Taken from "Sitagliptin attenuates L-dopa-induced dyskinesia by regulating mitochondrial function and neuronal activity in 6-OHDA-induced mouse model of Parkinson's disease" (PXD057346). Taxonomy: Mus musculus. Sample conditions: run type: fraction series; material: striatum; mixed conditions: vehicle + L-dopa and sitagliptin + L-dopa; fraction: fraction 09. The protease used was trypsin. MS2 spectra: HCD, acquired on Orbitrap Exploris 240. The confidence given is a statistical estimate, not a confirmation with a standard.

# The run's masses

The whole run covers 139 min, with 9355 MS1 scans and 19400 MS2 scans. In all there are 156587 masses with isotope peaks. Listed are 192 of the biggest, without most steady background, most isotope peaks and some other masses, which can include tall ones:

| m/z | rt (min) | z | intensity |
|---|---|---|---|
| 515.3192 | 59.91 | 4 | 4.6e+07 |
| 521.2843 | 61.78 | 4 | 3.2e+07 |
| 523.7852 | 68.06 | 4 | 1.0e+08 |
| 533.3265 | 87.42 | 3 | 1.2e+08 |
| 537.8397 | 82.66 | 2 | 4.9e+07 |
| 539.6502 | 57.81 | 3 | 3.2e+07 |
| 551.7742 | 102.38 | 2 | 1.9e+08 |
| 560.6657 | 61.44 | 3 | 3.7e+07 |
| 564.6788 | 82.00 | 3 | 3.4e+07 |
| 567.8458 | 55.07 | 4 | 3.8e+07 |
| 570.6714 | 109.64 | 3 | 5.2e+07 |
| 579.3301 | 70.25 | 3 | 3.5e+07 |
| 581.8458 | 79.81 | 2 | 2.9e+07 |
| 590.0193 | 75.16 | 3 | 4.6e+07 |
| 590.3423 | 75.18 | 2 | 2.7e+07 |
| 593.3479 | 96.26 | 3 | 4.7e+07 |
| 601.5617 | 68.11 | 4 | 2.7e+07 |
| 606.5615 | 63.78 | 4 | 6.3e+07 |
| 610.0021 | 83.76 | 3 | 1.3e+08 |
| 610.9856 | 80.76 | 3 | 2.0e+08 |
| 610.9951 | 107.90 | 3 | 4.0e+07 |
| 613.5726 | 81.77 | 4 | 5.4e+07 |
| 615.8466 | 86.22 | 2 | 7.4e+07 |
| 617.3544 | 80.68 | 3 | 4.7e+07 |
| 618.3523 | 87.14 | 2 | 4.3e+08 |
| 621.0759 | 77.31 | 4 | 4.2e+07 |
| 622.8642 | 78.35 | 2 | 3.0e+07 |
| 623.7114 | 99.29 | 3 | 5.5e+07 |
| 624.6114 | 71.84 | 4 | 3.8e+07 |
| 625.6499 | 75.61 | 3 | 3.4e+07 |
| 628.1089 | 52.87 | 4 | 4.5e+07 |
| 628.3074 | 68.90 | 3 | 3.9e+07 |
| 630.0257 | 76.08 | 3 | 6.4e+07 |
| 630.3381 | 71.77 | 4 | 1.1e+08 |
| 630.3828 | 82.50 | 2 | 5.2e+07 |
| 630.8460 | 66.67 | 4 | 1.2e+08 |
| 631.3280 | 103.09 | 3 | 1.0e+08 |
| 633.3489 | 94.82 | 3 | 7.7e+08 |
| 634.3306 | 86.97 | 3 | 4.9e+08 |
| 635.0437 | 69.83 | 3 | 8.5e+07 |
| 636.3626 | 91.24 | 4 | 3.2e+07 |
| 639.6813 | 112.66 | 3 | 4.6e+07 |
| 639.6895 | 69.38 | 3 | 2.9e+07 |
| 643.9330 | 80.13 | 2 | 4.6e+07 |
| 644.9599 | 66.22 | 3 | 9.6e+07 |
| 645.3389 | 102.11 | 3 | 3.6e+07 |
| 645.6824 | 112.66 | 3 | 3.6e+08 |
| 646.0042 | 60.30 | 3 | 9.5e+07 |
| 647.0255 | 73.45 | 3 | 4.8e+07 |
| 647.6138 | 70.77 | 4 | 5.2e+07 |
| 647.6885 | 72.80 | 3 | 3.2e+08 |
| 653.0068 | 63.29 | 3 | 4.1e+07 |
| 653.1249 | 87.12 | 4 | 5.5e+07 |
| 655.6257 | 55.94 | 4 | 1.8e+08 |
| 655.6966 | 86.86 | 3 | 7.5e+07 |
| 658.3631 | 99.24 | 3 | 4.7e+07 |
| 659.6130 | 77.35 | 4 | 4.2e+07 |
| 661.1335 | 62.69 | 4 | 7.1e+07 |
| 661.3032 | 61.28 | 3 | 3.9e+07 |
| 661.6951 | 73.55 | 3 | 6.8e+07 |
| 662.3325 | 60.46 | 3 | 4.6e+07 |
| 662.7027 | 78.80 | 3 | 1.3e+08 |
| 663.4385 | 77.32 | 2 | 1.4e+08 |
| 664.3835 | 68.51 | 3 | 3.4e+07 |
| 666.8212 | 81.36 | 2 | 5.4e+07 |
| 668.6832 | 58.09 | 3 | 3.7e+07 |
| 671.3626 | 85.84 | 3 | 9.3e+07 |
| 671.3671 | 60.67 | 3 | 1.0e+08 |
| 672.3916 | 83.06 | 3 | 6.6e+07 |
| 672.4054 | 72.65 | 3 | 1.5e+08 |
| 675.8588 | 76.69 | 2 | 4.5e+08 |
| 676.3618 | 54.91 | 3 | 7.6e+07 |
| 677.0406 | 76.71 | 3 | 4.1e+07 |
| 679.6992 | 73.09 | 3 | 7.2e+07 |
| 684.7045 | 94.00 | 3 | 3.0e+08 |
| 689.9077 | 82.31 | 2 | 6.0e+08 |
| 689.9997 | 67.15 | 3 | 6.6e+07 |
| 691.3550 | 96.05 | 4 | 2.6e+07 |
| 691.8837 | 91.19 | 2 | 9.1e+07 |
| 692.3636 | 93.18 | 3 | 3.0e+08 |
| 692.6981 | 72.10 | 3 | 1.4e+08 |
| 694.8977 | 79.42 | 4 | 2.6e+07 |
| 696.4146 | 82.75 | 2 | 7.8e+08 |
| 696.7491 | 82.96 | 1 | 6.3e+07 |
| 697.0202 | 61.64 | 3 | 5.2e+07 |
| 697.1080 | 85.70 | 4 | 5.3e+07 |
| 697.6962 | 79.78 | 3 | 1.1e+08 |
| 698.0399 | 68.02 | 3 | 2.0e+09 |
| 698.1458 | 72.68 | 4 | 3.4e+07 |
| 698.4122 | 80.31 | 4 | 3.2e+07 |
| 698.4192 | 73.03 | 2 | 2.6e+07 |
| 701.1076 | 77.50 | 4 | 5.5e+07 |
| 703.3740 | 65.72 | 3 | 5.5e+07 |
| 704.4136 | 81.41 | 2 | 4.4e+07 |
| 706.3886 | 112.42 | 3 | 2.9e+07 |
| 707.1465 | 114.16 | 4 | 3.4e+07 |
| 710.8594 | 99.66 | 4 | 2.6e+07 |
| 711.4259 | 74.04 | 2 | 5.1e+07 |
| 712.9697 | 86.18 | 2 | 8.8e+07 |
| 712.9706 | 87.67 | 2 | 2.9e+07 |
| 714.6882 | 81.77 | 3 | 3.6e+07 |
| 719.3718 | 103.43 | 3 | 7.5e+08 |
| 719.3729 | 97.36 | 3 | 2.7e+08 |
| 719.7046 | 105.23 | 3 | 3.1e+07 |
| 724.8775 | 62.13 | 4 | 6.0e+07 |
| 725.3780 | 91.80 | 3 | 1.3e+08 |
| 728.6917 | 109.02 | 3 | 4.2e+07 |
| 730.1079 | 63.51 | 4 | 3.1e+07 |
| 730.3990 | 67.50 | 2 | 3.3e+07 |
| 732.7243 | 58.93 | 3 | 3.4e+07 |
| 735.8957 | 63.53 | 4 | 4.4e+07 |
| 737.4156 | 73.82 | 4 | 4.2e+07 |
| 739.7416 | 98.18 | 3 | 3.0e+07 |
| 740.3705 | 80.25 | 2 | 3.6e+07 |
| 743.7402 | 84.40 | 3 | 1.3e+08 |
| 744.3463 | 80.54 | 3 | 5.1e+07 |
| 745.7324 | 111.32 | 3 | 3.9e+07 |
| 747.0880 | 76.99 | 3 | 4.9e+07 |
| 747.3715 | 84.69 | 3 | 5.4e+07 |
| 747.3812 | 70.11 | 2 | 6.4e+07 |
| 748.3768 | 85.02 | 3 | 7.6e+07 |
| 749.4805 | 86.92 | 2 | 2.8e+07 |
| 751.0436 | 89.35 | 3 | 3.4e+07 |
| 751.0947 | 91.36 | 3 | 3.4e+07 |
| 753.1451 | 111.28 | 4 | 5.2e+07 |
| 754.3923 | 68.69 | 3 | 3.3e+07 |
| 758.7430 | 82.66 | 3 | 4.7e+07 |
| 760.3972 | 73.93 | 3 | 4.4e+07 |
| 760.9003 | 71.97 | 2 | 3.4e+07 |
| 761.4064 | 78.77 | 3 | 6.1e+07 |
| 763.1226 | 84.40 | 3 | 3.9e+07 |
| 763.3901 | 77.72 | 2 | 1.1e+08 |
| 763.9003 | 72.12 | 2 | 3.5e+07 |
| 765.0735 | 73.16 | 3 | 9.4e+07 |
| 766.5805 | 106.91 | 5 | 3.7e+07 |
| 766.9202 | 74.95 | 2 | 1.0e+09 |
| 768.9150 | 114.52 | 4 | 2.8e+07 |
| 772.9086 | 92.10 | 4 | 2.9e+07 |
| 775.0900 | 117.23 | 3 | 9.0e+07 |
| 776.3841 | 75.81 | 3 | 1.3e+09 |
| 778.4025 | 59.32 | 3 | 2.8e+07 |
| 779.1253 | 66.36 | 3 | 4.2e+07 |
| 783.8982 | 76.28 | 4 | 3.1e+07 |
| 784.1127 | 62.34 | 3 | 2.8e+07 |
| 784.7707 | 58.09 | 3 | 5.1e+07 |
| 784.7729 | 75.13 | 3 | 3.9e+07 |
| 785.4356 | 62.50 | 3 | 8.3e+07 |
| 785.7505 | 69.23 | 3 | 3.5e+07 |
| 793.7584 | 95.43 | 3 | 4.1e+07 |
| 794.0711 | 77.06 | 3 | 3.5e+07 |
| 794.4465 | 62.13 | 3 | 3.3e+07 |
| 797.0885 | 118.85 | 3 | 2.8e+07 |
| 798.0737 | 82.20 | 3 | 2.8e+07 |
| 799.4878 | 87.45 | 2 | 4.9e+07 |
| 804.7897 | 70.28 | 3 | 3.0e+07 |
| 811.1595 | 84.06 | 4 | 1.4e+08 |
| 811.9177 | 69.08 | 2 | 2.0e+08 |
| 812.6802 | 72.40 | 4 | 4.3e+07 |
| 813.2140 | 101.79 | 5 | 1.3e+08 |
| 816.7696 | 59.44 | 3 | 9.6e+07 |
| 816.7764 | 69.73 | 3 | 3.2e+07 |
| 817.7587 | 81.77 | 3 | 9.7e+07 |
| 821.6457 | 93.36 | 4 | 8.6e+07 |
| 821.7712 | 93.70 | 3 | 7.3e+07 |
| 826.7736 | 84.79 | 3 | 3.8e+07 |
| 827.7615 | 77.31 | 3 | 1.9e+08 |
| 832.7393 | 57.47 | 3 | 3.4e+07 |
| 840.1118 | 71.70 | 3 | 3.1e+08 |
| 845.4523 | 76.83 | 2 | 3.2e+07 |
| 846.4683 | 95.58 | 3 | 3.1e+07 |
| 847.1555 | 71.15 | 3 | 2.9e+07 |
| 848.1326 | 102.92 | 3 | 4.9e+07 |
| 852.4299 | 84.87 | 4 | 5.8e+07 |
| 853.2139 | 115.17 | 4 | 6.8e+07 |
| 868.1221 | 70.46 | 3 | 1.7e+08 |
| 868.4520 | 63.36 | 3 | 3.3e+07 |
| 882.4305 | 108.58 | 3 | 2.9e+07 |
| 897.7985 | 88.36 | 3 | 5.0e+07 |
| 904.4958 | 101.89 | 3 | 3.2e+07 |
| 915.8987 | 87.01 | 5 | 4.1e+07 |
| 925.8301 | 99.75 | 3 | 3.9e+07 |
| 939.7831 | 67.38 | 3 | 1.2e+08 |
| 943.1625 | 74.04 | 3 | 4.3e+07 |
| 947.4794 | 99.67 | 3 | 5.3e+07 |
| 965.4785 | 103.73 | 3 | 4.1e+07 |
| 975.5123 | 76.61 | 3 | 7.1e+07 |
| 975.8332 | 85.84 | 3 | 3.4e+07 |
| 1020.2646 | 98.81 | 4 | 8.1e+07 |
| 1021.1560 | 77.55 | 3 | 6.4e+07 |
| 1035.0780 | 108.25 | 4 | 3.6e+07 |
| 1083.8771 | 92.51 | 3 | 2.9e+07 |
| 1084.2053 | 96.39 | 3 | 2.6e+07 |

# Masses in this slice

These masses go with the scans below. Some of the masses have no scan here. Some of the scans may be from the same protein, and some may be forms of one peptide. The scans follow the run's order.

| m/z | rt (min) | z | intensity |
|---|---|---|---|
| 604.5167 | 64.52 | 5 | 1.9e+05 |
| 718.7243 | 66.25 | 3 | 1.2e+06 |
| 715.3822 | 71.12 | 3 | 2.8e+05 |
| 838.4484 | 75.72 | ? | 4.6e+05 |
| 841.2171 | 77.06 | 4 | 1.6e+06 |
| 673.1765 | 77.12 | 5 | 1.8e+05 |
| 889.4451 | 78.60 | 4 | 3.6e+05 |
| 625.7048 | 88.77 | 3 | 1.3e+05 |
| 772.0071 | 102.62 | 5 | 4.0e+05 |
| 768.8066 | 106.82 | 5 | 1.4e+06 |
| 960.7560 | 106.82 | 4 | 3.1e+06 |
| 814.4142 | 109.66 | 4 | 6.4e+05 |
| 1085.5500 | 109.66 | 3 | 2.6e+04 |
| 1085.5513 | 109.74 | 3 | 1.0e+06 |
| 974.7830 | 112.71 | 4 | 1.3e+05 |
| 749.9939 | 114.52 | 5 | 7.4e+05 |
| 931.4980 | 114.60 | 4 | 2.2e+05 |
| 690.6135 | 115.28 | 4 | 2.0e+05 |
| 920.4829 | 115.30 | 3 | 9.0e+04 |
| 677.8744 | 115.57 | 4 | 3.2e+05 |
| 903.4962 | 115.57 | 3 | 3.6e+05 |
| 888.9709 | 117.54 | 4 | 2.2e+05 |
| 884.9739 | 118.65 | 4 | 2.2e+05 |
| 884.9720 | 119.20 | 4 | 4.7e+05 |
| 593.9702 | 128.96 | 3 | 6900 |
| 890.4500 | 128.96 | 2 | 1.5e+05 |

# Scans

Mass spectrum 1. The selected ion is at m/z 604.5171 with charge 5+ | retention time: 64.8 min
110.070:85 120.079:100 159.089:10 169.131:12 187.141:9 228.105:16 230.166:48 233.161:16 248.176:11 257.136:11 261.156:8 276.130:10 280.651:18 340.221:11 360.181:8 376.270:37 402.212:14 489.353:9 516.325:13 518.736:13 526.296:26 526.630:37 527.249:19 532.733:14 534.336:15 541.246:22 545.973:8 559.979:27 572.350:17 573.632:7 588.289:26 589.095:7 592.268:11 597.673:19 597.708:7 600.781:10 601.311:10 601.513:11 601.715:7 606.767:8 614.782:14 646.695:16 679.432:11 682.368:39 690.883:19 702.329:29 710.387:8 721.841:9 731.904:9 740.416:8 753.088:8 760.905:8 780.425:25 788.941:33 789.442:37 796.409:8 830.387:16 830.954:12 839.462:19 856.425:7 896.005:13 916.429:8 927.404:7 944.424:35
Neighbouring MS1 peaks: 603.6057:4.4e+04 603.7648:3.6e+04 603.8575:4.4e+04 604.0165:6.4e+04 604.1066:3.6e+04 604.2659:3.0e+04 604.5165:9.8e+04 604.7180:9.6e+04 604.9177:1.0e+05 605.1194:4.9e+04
Call: [TMT6plex]-DGWNQNHFITPVSTLERDRFK[TMT6plex]
Posterior probability: 0.99
Next best: none in contention
What each peak is:
110.07,imm. H
120.08,imm. F
159.09,imm. W
230.17,cleaved tag
233.16,internal FI-CO
261.16,internal FI
340.22,y3²⁺
376.27,y1
402.21,b2
526.30,y11³⁺
526.63,y11³⁺+i
532.73,b7-NH3²⁺
541.25,b7²⁺
559.98,y12³⁺
588.29,b3
597.67,y13³⁺
614.78,b8²⁺
646.70,y14³⁺
679.43,y3
682.37,y9-NH3²⁺
690.88,y9²⁺
702.33,b4
721.84,b10²⁺
731.90,y10-NH3²⁺
740.42,y10²⁺
780.43,y11-NH3²⁺
788.94,y11²⁺
789.44,y11²⁺+i
830.39,b5
830.95,y12-NH3²⁺
839.46,y12²⁺
896.01,y13²⁺
916.43,a6
927.40,b6-NH3
944.42,b6

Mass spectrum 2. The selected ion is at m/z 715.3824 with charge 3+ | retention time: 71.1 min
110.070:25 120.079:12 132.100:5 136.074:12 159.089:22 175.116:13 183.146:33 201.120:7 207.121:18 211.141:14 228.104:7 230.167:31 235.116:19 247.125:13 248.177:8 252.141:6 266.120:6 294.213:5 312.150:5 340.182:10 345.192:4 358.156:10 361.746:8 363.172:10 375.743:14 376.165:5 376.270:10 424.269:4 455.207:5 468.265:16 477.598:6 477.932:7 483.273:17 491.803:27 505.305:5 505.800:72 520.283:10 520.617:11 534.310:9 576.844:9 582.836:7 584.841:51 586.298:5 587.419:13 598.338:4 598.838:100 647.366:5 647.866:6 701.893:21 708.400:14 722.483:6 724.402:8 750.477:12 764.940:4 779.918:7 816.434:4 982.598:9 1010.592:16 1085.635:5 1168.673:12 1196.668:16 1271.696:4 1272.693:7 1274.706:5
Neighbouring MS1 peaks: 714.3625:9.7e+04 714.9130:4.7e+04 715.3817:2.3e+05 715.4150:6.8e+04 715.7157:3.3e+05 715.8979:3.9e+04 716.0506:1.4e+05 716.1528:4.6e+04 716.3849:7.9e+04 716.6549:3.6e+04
Call: [TMT6plex]-K[TMT6plex]YPYWPHQPIEN[Deamidated]L
Posterior probability: 0.99
Next best: none in contention
What each peak is:
110.07,imm. H
132.10,y1
136.07,imm. Y
159.09,imm. W
183.15,internal PI-CO
207.12,internal PH-CO
211.14,internal PI
230.17,cleaved tag
235.12,internal PH
247.13,y2
266.12,internal HQ
294.21,b1²⁺
340.18,internal PIE
358.16,y3-H2O
363.17,internal PHQ
375.74,b2²⁺
376.17,y3
424.27,b3²⁺
455.21,internal PIEN[Deamidated]
505.80,b4²⁺
586.30,y5
587.42,b1
598.84,b5²⁺
647.37,b6²⁺
647.87,b6²⁺+i
722.48,a2
750.48,b2
779.92,b8²⁺
982.60,a4
1010.59,b4
1168.67,a5
1196.67,b5

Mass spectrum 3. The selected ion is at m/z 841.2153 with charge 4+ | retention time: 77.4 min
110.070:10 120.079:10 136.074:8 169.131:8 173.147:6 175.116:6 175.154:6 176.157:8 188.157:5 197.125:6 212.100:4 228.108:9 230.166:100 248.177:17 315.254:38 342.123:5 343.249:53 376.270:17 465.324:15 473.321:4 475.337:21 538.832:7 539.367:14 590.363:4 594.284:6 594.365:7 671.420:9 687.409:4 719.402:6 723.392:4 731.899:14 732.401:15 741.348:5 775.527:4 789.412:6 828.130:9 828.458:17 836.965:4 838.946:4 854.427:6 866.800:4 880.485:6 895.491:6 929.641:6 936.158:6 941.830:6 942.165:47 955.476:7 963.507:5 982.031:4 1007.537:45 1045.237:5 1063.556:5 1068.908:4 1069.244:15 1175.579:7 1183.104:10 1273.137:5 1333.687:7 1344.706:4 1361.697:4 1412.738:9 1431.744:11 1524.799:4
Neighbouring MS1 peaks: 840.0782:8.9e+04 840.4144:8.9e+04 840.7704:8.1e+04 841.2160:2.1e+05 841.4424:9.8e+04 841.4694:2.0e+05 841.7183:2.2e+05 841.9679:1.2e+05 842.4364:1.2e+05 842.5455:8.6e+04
Call: [TMT6plex]-IPVPEDK[TMT6plex]YTALVDQEEK[TMT6plex]EDVK[TMT6plex]
Posterior probability: 0.99
Next best: none in contention
What each peak is:
136.07,imm. Y
230.17,cleaved tag
315.25,a1
342.12,internal PED
343.25,b1
376.27,y1
475.34,y2
538.83,y5²⁺
539.37,b3
590.36,y3
719.40,y4
723.39,y8-NH3²⁺
731.90,y8²⁺
732.40,y8²⁺+i
789.41,y9²⁺
828.13,y15³⁺
828.46,y15³⁺+i
836.97,precursor-NH3⁴⁺
838.95,y10²⁺
880.49,b6
895.49,y11²⁺
941.83,y18³⁺

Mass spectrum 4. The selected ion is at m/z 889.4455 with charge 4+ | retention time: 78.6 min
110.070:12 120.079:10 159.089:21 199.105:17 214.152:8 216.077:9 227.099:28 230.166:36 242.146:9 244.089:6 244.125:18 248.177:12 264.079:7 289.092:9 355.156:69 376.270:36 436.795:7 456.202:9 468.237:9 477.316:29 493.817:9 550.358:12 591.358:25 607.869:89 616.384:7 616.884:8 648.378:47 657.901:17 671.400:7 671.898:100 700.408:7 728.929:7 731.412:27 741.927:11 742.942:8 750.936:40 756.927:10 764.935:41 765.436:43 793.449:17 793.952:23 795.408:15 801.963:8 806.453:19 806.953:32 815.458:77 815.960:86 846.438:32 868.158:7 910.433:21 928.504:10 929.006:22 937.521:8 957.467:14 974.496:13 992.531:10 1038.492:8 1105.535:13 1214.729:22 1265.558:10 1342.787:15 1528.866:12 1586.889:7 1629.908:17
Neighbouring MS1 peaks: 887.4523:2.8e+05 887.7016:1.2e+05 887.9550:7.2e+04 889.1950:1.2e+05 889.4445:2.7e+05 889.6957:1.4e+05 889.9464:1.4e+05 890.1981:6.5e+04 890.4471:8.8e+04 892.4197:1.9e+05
Call: [TMT6plex]-VK[TMT6plex]SVNLDQWTPEQIQC[Carbamidomethyl]MQDM[Oxidation]GNTK[TMT6plex] via the M+1 peak
Posterior probability: 0.90
Next best: none in contention
What each peak is:
159.09,imm. W
199.11,internal TP
214.15,internal QI-CO
227.10,internal PE
230.17,cleaved tag
242.15,internal QI
244.09,internal DQ
289.09,internal QC[Carbamidomethyl]
355.16,internal PEQ
376.27,y1
436.80,b4²⁺
456.20,internal TPEQ
468.24,internal PEQI
477.32,y2
493.82,b5²⁺
550.36,b6²⁺
591.36,y3
607.87,b7²⁺
648.38,y4
671.90,b8²⁺
731.41,y5-CH4SO
764.94,b9²⁺
765.44,b9²⁺+i
795.41,y5
806.45,b10-H2O²⁺
806.95,b10-NH3²⁺
815.46,b10²⁺
815.96,b10²⁺+i
846.44,y6-CH4SO
910.43,y6
928.50,b12²⁺
929.01,b12²⁺+i
974.50,y7-CH4SO
992.53,b13²⁺
1038.49,y7
1105.54,y8-CH4SO
1214.73,b7
1265.56,y9-CH4SO
1342.79,b8
1528.87,b9
1629.91,b10

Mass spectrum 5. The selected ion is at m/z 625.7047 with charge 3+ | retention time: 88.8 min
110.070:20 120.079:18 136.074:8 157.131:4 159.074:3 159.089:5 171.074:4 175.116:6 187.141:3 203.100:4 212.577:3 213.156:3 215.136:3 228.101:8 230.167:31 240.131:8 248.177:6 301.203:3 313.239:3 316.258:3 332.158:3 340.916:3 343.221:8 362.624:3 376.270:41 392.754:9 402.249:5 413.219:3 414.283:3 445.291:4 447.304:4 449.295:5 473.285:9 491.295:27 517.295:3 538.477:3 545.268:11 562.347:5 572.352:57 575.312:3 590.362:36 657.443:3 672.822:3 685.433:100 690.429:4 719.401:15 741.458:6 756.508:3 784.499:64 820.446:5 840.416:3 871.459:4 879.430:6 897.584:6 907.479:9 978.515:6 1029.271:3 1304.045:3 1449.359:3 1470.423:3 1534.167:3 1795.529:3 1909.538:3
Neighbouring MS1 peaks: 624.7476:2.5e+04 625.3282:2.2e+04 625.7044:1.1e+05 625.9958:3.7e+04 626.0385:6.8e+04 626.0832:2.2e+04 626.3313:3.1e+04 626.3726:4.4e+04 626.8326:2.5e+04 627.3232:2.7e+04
Call: [TMT6plex]-ATAVLVIASTEVDK[TMT6plex]
Posterior probability: 0.99
Next best: none in contention
What each peak is:
159.07,internal AS
213.16,internal VL
230.17,cleaved tag
301.20,b1
376.27,y1
402.25,b2
445.29,a3
473.29,b3
491.30,y2
572.35,b4
590.36,y3
657.44,a5
685.43,b5
719.40,y4
756.51,a6
784.50,b6
820.45,y5
897.58,b7
907.48,y6
978.52,y7

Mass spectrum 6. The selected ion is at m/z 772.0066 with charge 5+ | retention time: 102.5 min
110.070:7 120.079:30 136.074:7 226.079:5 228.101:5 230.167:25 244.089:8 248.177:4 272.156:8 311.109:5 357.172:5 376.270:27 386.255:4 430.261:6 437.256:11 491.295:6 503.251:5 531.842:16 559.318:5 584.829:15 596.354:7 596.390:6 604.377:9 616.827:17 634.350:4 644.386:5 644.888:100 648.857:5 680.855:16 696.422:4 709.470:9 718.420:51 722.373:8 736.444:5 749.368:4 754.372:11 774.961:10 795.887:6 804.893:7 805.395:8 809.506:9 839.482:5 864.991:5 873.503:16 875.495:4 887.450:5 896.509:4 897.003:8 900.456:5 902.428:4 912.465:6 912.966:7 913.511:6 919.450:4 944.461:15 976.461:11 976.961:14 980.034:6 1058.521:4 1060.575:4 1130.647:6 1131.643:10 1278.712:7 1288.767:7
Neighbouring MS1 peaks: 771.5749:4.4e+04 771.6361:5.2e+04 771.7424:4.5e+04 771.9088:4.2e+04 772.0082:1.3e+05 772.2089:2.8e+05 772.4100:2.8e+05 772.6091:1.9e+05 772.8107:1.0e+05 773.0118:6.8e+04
Call: [TMT6plex]-M[Oxidation]RNIIPFDQM[Oxidation]TIDDLNEIFPETK[TMT6plex]LDK[TMT6plex]
Posterior probability: 0.99
Next best: none in contention
What each peak is:
120.08,imm. F
230.17,cleaved tag
244.09,internal DQ
357.17,internal LNE
376.27,y1
430.26,y7³⁺
437.26,b5²⁺
491.30,y2
531.84,y5²⁺
559.32,b7²⁺
604.38,y3
616.83,b8²⁺
644.89,y7²⁺
680.86,b9²⁺
696.42,b4-CH4SO
718.42,y8²⁺
754.37,b10²⁺
774.96,y9²⁺
795.89,b11-H2O²⁺
804.89,b11²⁺
805.40,b11²⁺+i
809.51,b5-CH4SO
839.48,y10²⁺
873.50,b5
896.51,y11²⁺
897.00,y11²⁺+i
913.51,internal PETK[TMT6plex]LD
976.46,b14²⁺
976.96,b14²⁺+i
1288.77,y7

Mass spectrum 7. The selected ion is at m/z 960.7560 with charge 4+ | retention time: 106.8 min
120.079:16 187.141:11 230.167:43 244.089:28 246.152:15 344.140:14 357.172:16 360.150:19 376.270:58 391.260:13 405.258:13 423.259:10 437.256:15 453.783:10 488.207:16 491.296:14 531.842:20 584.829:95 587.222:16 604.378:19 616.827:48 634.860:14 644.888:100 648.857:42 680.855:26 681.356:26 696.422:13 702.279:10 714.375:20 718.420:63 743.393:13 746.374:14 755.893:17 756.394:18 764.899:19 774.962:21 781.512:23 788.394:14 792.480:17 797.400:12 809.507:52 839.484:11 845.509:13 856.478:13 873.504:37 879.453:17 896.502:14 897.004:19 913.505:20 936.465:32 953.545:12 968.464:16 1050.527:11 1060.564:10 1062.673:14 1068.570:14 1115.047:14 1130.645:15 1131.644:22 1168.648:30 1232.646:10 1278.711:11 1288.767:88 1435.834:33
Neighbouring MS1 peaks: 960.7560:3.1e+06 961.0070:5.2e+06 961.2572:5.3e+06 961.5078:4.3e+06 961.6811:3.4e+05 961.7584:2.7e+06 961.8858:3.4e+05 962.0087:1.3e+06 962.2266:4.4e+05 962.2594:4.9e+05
Compared with scan 6, the neutral mass is about 16.00 Da lighter. The peaks in common include scan 6's y3, y5²⁺, y7, y7²⁺, y8²⁺, y9²⁺, y10²⁺ and y11²⁺. Moved by the same mass, divided by the ion's charge: that scan's b10²⁺ to 746.37, b14²⁺ to 968.46.
Call: [TMT6plex]-M[Oxidation]RNIIPFDQMTIDDLNEIFPETK[TMT6plex]LDK[TMT6plex]
Posterior probability: 0.99
Next best: none in contention
What each peak is:
120.08,imm. F
230.17,cleaved tag
244.09,internal DQ
246.15,y2²⁺
344.14,internal IDD
357.17,internal LNE
360.15,internal PFD
376.27,y1
437.26,b5²⁺
488.21,internal PFDQ
491.30,y2
531.84,y5²⁺
604.38,y3
616.83,b8²⁺
644.89,y7²⁺
680.86,b9²⁺
681.36,b9²⁺+i
696.42,b4-CH4SO
718.42,y8²⁺
743.39,b4-NH3
746.37,b10²⁺
774.96,y9²⁺
809.51,b5-CH4SO
839.48,y10²⁺
845.51,a5
856.48,b5-NH3
873.50,b5
896.50,y11²⁺
897.00,y11²⁺+i
913.51,internal PETK[TMT6plex]LD
968.46,b14²⁺
1062.67,y5
1168.65,b8-CH4SO
1232.65,b8
1288.77,y7
1435.83,y8

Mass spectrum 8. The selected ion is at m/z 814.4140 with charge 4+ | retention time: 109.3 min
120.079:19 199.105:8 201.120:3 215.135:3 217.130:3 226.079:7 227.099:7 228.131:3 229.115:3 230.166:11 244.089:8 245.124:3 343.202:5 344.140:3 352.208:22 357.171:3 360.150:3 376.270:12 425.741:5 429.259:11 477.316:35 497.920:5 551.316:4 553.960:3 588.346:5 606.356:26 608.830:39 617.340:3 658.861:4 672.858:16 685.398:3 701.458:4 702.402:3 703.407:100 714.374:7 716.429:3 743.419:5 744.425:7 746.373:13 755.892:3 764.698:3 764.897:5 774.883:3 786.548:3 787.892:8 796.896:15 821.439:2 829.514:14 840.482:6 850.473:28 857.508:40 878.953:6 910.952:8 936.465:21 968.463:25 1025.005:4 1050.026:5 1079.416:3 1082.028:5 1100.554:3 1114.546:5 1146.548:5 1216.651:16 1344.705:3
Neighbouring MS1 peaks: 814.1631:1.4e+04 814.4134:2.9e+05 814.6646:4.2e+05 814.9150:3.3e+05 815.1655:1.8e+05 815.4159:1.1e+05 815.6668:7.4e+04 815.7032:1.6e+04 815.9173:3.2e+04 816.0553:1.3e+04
Against scan 7, this peptide measures about 585.37 Da lighter. The peaks in common include scan 7's b10²⁺, b14²⁺ and y1. Moved by the same mass, divided by the ion's charge: that scan's y5 to 477.32 (y2 here), y7 to 703.41 (y4 here), y7²⁺ to 352.21 (y4²⁺ here), y8 to 850.47 (y5 here), y8²⁺ to 425.74 (y5²⁺ here).
Call: [TMT6plex]-MRNIIPFDQM[Oxidation]TIDDLNEIFPETK[TMT6plex]
Posterior probability: 0.99
Next best: none in contention
What each peak is:
120.08,imm. F
199.11,internal PE-CO
201.12,internal ID-CO
215.14,internal TI
217.13,internal PF-CO
227.10,internal PE
228.13,internal NI
229.12,internal ID
230.17,cleaved tag
244.09,internal DQ
245.12,internal PF
343.20,y4-H2O²⁺
344.14,internal IDD
352.21,y4²⁺
357.17,internal LNE
360.15,internal PFD
376.27,y1
425.74,y5²⁺
429.26,b5²⁺
477.32,y2
551.32,b7²⁺
588.35,y3-H2O
606.36,y3
608.83,b8²⁺
672.86,b9²⁺
685.40,y4-H2O
703.41,y4
716.43,a4
744.43,b4
746.37,b10²⁺
787.89,b11-H2O²⁺
796.90,b11²⁺
829.51,a5
840.48,b5-NH3
850.47,y5
857.51,b5
910.95,b13²⁺
968.46,b14²⁺
1025.01,b15²⁺
1082.03,b16²⁺
1146.55,b17²⁺
1216.65,b8
1344.71,b9

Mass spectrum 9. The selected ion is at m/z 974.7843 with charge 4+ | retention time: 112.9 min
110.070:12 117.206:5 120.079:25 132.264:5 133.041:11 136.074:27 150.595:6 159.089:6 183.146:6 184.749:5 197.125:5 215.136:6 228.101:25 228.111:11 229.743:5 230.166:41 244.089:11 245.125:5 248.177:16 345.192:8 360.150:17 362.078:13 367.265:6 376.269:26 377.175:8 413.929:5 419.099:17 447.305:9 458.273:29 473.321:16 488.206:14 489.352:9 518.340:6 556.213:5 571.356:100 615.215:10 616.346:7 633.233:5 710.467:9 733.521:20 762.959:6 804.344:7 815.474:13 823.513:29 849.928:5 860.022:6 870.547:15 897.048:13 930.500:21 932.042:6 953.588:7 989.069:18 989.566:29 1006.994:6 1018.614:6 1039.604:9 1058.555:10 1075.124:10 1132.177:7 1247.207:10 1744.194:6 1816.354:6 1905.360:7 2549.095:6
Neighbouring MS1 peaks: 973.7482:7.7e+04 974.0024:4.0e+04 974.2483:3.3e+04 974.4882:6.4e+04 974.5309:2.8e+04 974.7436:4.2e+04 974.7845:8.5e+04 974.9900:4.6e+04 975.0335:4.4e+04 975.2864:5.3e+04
Call: [TMT6plex]-N[Deamidated]IIPFDQMTIDDLNEIFPETK[TMT6plex]LDK[TMT6plex]K[TMT6plex] via the M+1 peak
Posterior probability: 0.90
Next best: none in contention
What each peak is:
120.08,imm. F
230.17,cleaved tag
345.19,b1
360.15,internal PFD
367.27,y2²⁺
376.27,y1
458.27,b2
488.21,internal PFDQ
571.36,b3
710.47,y6²⁺
733.52,y2
815.47,b5
823.51,y8²⁺
897.05,y9²⁺
930.50,b6
953.59,y10²⁺
1058.56,b7
1075.12,y12²⁺

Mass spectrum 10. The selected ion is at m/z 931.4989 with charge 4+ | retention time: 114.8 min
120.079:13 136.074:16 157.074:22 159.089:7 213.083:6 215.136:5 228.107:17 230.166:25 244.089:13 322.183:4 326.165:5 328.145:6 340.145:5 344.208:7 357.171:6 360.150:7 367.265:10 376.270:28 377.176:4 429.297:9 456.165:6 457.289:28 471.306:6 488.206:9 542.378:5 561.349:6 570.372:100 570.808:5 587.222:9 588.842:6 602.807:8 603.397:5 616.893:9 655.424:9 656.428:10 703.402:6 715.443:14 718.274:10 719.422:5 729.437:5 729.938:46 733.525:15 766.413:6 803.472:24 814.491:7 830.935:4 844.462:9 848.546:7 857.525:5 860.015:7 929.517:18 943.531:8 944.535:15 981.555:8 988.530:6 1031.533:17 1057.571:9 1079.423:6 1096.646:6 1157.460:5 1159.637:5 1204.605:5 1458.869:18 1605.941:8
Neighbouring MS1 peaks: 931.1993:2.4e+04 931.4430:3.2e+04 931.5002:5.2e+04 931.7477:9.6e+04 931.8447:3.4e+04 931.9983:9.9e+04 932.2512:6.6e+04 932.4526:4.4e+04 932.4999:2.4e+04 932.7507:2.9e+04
Call: [TMT6plex]-NIIPFDQM[Oxidation]TIDDLNEIFPETK[Acetyl]LDK[TMT6plex]K[TMT6plex]
Posterior probability: 0.85
Next best: none in contention
What each peak is:
120.08,imm. F
215.14,internal TI
230.17,cleaved tag
244.09,internal DQ
328.15,internal PET
344.21,b1
357.17,internal LNE
360.15,internal PFD
367.27,y2²⁺
376.27,y1
429.30,a2
457.29,b2
488.21,internal PFDQ
542.38,a3
570.37,b3
616.89,y6²⁺
729.94,y8²⁺
733.53,y2
803.47,y9²⁺
814.49,b5
848.55,y3
860.02,y10²⁺
929.52,b6
981.56,y12²⁺
1057.57,b7
1204.61,b8
1458.87,y8
1605.94,y9

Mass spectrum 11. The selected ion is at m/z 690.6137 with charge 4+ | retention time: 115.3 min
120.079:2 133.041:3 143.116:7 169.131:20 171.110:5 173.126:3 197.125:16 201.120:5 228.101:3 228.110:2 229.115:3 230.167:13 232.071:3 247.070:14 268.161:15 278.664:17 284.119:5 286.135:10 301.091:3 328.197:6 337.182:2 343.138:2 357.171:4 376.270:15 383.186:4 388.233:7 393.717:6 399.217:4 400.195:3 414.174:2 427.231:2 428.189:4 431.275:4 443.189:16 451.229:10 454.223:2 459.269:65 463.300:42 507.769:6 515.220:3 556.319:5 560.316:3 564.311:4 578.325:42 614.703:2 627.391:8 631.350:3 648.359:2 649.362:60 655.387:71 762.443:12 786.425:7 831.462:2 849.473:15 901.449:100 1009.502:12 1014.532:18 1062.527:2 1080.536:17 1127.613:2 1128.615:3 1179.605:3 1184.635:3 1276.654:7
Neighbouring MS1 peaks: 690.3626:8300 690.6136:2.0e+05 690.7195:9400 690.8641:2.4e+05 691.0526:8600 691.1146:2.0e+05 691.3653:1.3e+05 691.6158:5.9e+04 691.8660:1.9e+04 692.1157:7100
Call: [TMT6plex]-SAAPVMDLLGLDAPVAC[Carbamidomethyl]SIAN[Deamidated]SK[TMT6plex]
Posterior probability: 0.99
Next best: none in contention
What each peak is:
133.04,imm. C(cam)
143.12,internal LG-CO
169.13,internal PV-CO
171.11,internal LG
173.13,internal SI-CO
197.13,internal PV
201.12,internal SI
229.12,internal DL
230.17,cleaved tag
232.07,internal AC[Carbamidomethyl]
247.07,internal MD
268.16,internal APV
284.12,internal DAP
286.14,internal GLD
357.17,internal GLDA
376.27,y1
383.19,internal DAPV
388.23,b2
399.22,internal DLLG
428.19,internal PVAC[Carbamidomethyl]
431.28,a3
443.19,internal PVMD
459.27,b3
463.30,y2
515.22,internal PVAC[Carbamidomethyl]S
556.32,b4
560.32,y3-H2O
578.33,y3
627.39,a5
631.35,y4-H2O
649.36,y4
655.39,b5
762.44,y5
786.43,b6
831.46,y6-H2O
849.47,y6
901.45,b7
1009.50,y7
1014.53,b8
1062.53,y8-H2O
1080.54,y8
1127.61,b9
1128.62,b9+i
1179.61,y9
1184.64,b10
1276.65,y10

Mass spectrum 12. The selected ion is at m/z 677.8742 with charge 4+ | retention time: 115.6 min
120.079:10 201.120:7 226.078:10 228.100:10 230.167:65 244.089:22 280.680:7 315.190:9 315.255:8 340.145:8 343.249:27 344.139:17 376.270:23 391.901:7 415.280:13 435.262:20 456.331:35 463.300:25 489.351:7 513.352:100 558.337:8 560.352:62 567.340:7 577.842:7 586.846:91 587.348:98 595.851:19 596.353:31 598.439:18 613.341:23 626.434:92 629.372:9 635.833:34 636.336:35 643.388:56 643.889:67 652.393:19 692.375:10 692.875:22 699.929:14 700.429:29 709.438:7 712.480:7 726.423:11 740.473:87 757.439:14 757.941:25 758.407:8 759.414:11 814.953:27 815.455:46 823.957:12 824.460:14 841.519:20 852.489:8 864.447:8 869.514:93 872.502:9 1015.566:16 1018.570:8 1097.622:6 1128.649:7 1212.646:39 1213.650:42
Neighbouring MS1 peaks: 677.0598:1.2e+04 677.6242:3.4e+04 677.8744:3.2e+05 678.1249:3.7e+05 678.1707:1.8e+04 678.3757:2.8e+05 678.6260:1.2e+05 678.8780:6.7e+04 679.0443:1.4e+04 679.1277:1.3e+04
Call: [TMT6plex]-LLGLNELDDLLGK[TMT6plex]ES[Phospho]PSK[TMT6plex]
Posterior probability: 0.99
Next best: none in contention
What each peak is:
226.08,internal NE-H2O
230.17,cleaved tag
244.09,internal NE
280.68,y3²⁺
315.19,y4-H3PO4²⁺
315.26,a1
343.25,b1
344.14,internal LDD
376.27,y1
415.28,internal GK[TMT6plex]
456.33,b2
463.30,y2
513.35,b3
558.34,y6-H3PO4²⁺
560.35,y3
586.85,y7-H3PO4²⁺
587.35,y7-H3PO4²⁺+i
598.44,a4
626.43,b4
629.37,y4-H3PO4
635.83,y7²⁺
636.34,y7²⁺+i
643.39,y8-H3PO4²⁺
643.89,y8-H3PO4²⁺+i
692.38,y8²⁺
699.93,y9-H3PO4²⁺
712.48,a5
740.47,b5
757.44,y10-H3PO4²⁺
757.94,y10-H3PO4²⁺+i
758.41,y5-H3PO4
814.95,y11-H3PO4²⁺
815.46,y11-H3PO4²⁺+i
841.52,a6
852.49,b6-NH3
869.51,b6
1097.62,b8
1212.65,b9
1213.65,y6

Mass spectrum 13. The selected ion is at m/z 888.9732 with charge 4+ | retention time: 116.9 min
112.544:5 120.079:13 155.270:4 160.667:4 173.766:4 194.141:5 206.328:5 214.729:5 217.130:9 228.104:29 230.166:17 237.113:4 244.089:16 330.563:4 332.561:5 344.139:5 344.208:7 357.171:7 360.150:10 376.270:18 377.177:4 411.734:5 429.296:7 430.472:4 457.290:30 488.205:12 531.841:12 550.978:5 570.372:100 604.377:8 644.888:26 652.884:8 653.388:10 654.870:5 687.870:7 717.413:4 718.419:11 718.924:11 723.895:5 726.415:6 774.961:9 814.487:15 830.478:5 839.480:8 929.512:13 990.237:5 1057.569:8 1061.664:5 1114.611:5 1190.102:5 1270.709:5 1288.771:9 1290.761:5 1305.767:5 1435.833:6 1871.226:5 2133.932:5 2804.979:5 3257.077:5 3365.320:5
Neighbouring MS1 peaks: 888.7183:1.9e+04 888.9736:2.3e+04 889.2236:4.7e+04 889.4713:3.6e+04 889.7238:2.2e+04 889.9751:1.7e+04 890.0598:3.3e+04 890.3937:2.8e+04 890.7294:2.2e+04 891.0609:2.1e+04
Relative to scan 7, this peptide measures about 287.13 Da lighter. Shared peaks include scan 7's y3, y5²⁺, y7, y7²⁺, y8, y8²⁺, y9²⁺ and y10²⁺.
Call: [TMT6plex]-NIIPFDQM[Oxidation]TIDDLNEIFPETK[TMT6plex]LDK[TMT6plex]
Posterior probability: 0.99
Next best: none in contention
What each peak is:
120.08,imm. F
230.17,cleaved tag
244.09,internal DQ
344.14,internal IDD
344.21,b1
357.17,internal LNE
360.15,internal PFD
376.27,y1
429.30,a2
457.29,b2
488.21,internal PFDQ
531.84,y5²⁺
570.37,b3
604.38,y3
644.89,y7²⁺
718.42,y8²⁺
718.92,y8²⁺+i
774.96,y9²⁺
814.49,b5
830.48,y10-H2O²⁺
839.48,y10²⁺
929.51,b6
1057.57,b7
1288.77,y7
1435.83,y8

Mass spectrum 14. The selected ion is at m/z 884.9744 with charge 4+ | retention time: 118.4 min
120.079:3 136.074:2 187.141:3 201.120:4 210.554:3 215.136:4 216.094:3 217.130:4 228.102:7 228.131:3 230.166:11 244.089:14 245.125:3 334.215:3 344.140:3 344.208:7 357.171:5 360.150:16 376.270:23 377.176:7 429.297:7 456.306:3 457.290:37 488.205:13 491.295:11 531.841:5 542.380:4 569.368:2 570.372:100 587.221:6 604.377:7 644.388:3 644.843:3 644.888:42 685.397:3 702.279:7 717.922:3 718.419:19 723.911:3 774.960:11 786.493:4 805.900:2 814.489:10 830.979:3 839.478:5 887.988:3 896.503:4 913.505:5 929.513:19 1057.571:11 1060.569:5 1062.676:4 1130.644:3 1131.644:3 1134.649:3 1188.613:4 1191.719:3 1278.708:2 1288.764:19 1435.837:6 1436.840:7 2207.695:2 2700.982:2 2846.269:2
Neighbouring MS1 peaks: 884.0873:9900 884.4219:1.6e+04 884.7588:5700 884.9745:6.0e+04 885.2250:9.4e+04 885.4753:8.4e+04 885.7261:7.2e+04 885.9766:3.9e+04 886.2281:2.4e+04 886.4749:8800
Relative to scan 13, this peptide measures about 16.00 Da lighter. Recurring here: that scan's y3, y5²⁺, y7, y7²⁺, y8, y8²⁺, y9²⁺ and y10²⁺.
Call: [TMT6plex]-NIIPFDQMTIDDLNEIFPETK[TMT6plex]LDK[TMT6plex]
Posterior probability: 0.99
Next best: none in contention
What each peak is:
120.08,imm. F
187.14,internal TI-CO
215.14,internal TI
216.09,internal DQ-CO
217.13,internal PF-CO
228.13,internal LN
230.17,cleaved tag
244.09,internal DQ
245.13,internal PF
344.14,internal IDD
344.21,b1
357.17,internal LNE
360.15,internal PFD
376.27,y1
429.30,a2
457.29,b2
488.21,internal PFDQ
491.30,y2
531.84,y5²⁺
542.38,a3
570.37,b3
604.38,y3
644.89,y7²⁺
685.40,internal PETK[TMT6plex]
718.42,y8²⁺
774.96,y9²⁺
786.49,a5
814.49,b5
839.48,y10²⁺
887.99,y11-NH3²⁺
896.50,y11²⁺
913.51,internal PETK[TMT6plex]LD
929.51,b6
1057.57,b7
1062.68,y5
1188.61,b8
1191.72,y6
1288.76,y7
1435.84,y8
1436.84,y8+i

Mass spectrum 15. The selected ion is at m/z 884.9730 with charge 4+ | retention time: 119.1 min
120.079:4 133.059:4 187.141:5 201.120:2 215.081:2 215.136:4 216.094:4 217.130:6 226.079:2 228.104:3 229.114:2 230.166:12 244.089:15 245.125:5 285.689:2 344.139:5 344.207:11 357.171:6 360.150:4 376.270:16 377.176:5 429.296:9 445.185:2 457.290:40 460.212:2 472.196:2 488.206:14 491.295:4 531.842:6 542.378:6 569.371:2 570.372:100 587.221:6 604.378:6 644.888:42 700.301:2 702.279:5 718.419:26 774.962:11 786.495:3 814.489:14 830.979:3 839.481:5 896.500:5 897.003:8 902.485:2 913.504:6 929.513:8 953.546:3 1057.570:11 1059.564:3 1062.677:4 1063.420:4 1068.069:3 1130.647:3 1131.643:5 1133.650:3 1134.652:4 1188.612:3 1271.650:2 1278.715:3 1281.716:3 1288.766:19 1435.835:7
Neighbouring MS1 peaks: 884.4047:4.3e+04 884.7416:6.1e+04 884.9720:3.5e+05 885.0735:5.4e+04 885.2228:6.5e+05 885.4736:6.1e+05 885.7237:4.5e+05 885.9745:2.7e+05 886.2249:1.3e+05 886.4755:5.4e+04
The same precursor as scan 14. Recurring here: scan 14's y5²⁺, y7, y7²⁺, y8, y8²⁺, y9²⁺, y10²⁺ and y11²⁺.
Call: [TMT6plex]-NIIPFDQMTIDDLNEIFPETK[TMT6plex]LDK[TMT6plex]
Posterior probability: 0.99
Next best: none in contention
What each peak is:
120.08,imm. F
187.14,internal TI-CO
201.12,internal ID-CO
215.14,internal TI
216.09,internal DQ-CO
217.13,internal PF-CO
229.11,internal ID
230.17,cleaved tag
244.09,internal DQ
245.13,internal PF
344.14,internal IDD
344.21,b1
357.17,internal LNE
360.15,internal PFD
376.27,y1
429.30,a2
445.19,internal TIDD
457.29,b2
472.20,internal DLNE
488.21,internal PFDQ
491.30,y2
531.84,y5²⁺
542.38,a3
570.37,b3
604.38,y3
644.89,y7²⁺
718.42,y8²⁺
774.96,y9²⁺
786.50,a5
814.49,b5
839.48,y10²⁺
896.50,y11²⁺
897.00,y11²⁺+i
913.50,internal PETK[TMT6plex]LD
929.51,b6
1057.57,b7
1059.56,y14-NH3²⁺
1062.68,y5
1068.07,y14²⁺
1188.61,b8
1271.65,b9-H2O
1288.77,y7
1435.84,y8

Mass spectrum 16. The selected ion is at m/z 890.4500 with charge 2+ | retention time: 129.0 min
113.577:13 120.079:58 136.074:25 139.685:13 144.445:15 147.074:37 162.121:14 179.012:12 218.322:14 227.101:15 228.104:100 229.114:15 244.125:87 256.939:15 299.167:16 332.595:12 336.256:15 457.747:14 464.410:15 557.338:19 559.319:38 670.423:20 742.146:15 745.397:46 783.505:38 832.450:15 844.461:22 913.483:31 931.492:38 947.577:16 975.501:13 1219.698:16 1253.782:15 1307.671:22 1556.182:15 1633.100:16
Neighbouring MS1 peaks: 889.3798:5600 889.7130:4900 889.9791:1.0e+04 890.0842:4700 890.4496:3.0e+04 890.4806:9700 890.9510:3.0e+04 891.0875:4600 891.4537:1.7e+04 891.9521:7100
Call: [TMT6plex]-TIDWVSFVEVMPQ
Posterior probability: 0.99
Next best: none in contention
What each peak is:
120.08,imm. F
147.07,y1
227.10,y2-NH3
229.11,internal ID
244.13,y2
559.32,b3
745.40,b4
844.46,b5
913.48,b6-H2O
931.49,b6

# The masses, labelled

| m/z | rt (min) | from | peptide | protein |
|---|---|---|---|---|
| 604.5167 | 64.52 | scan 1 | [TMT6plex]-DGWNQNHFITPVSTLERDRFK[TMT6plex] | Pkp4 |
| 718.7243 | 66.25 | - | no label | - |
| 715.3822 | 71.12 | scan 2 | [TMT6plex]-K[TMT6plex]YPYWPHQPIEN[Deamidated]L | Atp5pd |
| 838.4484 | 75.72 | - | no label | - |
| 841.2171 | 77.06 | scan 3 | [TMT6plex]-IPVPEDK[TMT6plex]YTALVDQEEK[TMT6plex]EDVK[TMT6plex] | Atp5pd |
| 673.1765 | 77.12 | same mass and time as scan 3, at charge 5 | [TMT6plex]-IPVPEDK[TMT6plex]YTALVDQEEK[TMT6plex]EDVK[TMT6plex] | Atp5pd |
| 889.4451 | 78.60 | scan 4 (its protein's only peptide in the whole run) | [TMT6plex]-VK[TMT6plex]SVNLDQWTPEQIQC[Carbamidomethyl]MQDM[Oxidation]GNTK[TMT6plex] via the M+1 peak | Smap1 (rests on one peptide) |
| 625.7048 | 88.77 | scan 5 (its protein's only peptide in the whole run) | [TMT6plex]-ATAVLVIASTEVDK[TMT6plex] | Eif2a (rests on one peptide) |
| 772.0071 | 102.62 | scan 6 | [TMT6plex]-M[Oxidation]RNIIPFDQM[Oxidation]TIDDLNEIFPETK[TMT6plex]LDK[TMT6plex] | Atp5pd |
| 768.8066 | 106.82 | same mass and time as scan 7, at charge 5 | [TMT6plex]-M[Oxidation]RNIIPFDQMTIDDLNEIFPETK[TMT6plex]LDK[TMT6plex] | Atp5pd |
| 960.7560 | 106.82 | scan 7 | [TMT6plex]-M[Oxidation]RNIIPFDQMTIDDLNEIFPETK[TMT6plex]LDK[TMT6plex] | Atp5pd |
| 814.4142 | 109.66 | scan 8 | [TMT6plex]-MRNIIPFDQM[Oxidation]TIDDLNEIFPETK[TMT6plex] | Atp5pd |
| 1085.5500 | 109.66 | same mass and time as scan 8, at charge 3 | [TMT6plex]-MRNIIPFDQM[Oxidation]TIDDLNEIFPETK[TMT6plex] | Atp5pd |
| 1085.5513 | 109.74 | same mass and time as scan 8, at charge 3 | [TMT6plex]-MRNIIPFDQM[Oxidation]TIDDLNEIFPETK[TMT6plex] | Atp5pd |
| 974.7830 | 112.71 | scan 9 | [TMT6plex]-N[Deamidated]IIPFDQMTIDDLNEIFPETK[TMT6plex]LDK[TMT6plex]K[TMT6plex] via the M+1 peak | Atp5pd |
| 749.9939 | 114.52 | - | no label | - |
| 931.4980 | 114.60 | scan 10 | [TMT6plex]-NIIPFDQM[Oxidation]TIDDLNEIFPETK[Acetyl]LDK[TMT6plex]K[TMT6plex] | Atp5pd |
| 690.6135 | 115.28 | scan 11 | [TMT6plex]-SAAPVMDLLGLDAPVAC[Carbamidomethyl]SIAN[Deamidated]SK[TMT6plex] | Smap2 |
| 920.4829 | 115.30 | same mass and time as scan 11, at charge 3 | [TMT6plex]-SAAPVMDLLGLDAPVAC[Carbamidomethyl]SIAN[Deamidated]SK[TMT6plex] | Smap2 |
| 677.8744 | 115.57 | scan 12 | [TMT6plex]-LLGLNELDDLLGK[TMT6plex]ES[Phospho]PSK[TMT6plex] | Pkp4 |
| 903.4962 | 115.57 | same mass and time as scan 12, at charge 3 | [TMT6plex]-LLGLNELDDLLGK[TMT6plex]ES[Phospho]PSK[TMT6plex] | Pkp4 |
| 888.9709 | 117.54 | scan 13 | [TMT6plex]-NIIPFDQM[Oxidation]TIDDLNEIFPETK[TMT6plex]LDK[TMT6plex] | Atp5pd |
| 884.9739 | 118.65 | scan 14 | [TMT6plex]-NIIPFDQMTIDDLNEIFPETK[TMT6plex]LDK[TMT6plex] | Atp5pd |
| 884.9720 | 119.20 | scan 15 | [TMT6plex]-NIIPFDQMTIDDLNEIFPETK[TMT6plex]LDK[TMT6plex] | Atp5pd |
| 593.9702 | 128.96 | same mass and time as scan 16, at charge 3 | [TMT6plex]-TIDWVSFVEVMPQ | Atp5pd |
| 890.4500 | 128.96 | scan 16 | [TMT6plex]-TIDWVSFVEVMPQ | Atp5pd |

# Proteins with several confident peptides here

- Scans 1 and 12: 2 peptides of Plakophilin-4 (Pkp4, Q68FH0). These scans cover residues 761-778 and 1003-1023 of its 1190 residues.
- Scans 2, 3, 6, 7, 8, 9, 10, 13, 14, 15 and 16: 7 peptides of ATP synthase peripheral stalk subunit d, mitochondrial (Atp5pd, Q9DCX2). These scans cover residues 10-22, 79-99 and 122-161 of its 161 residues.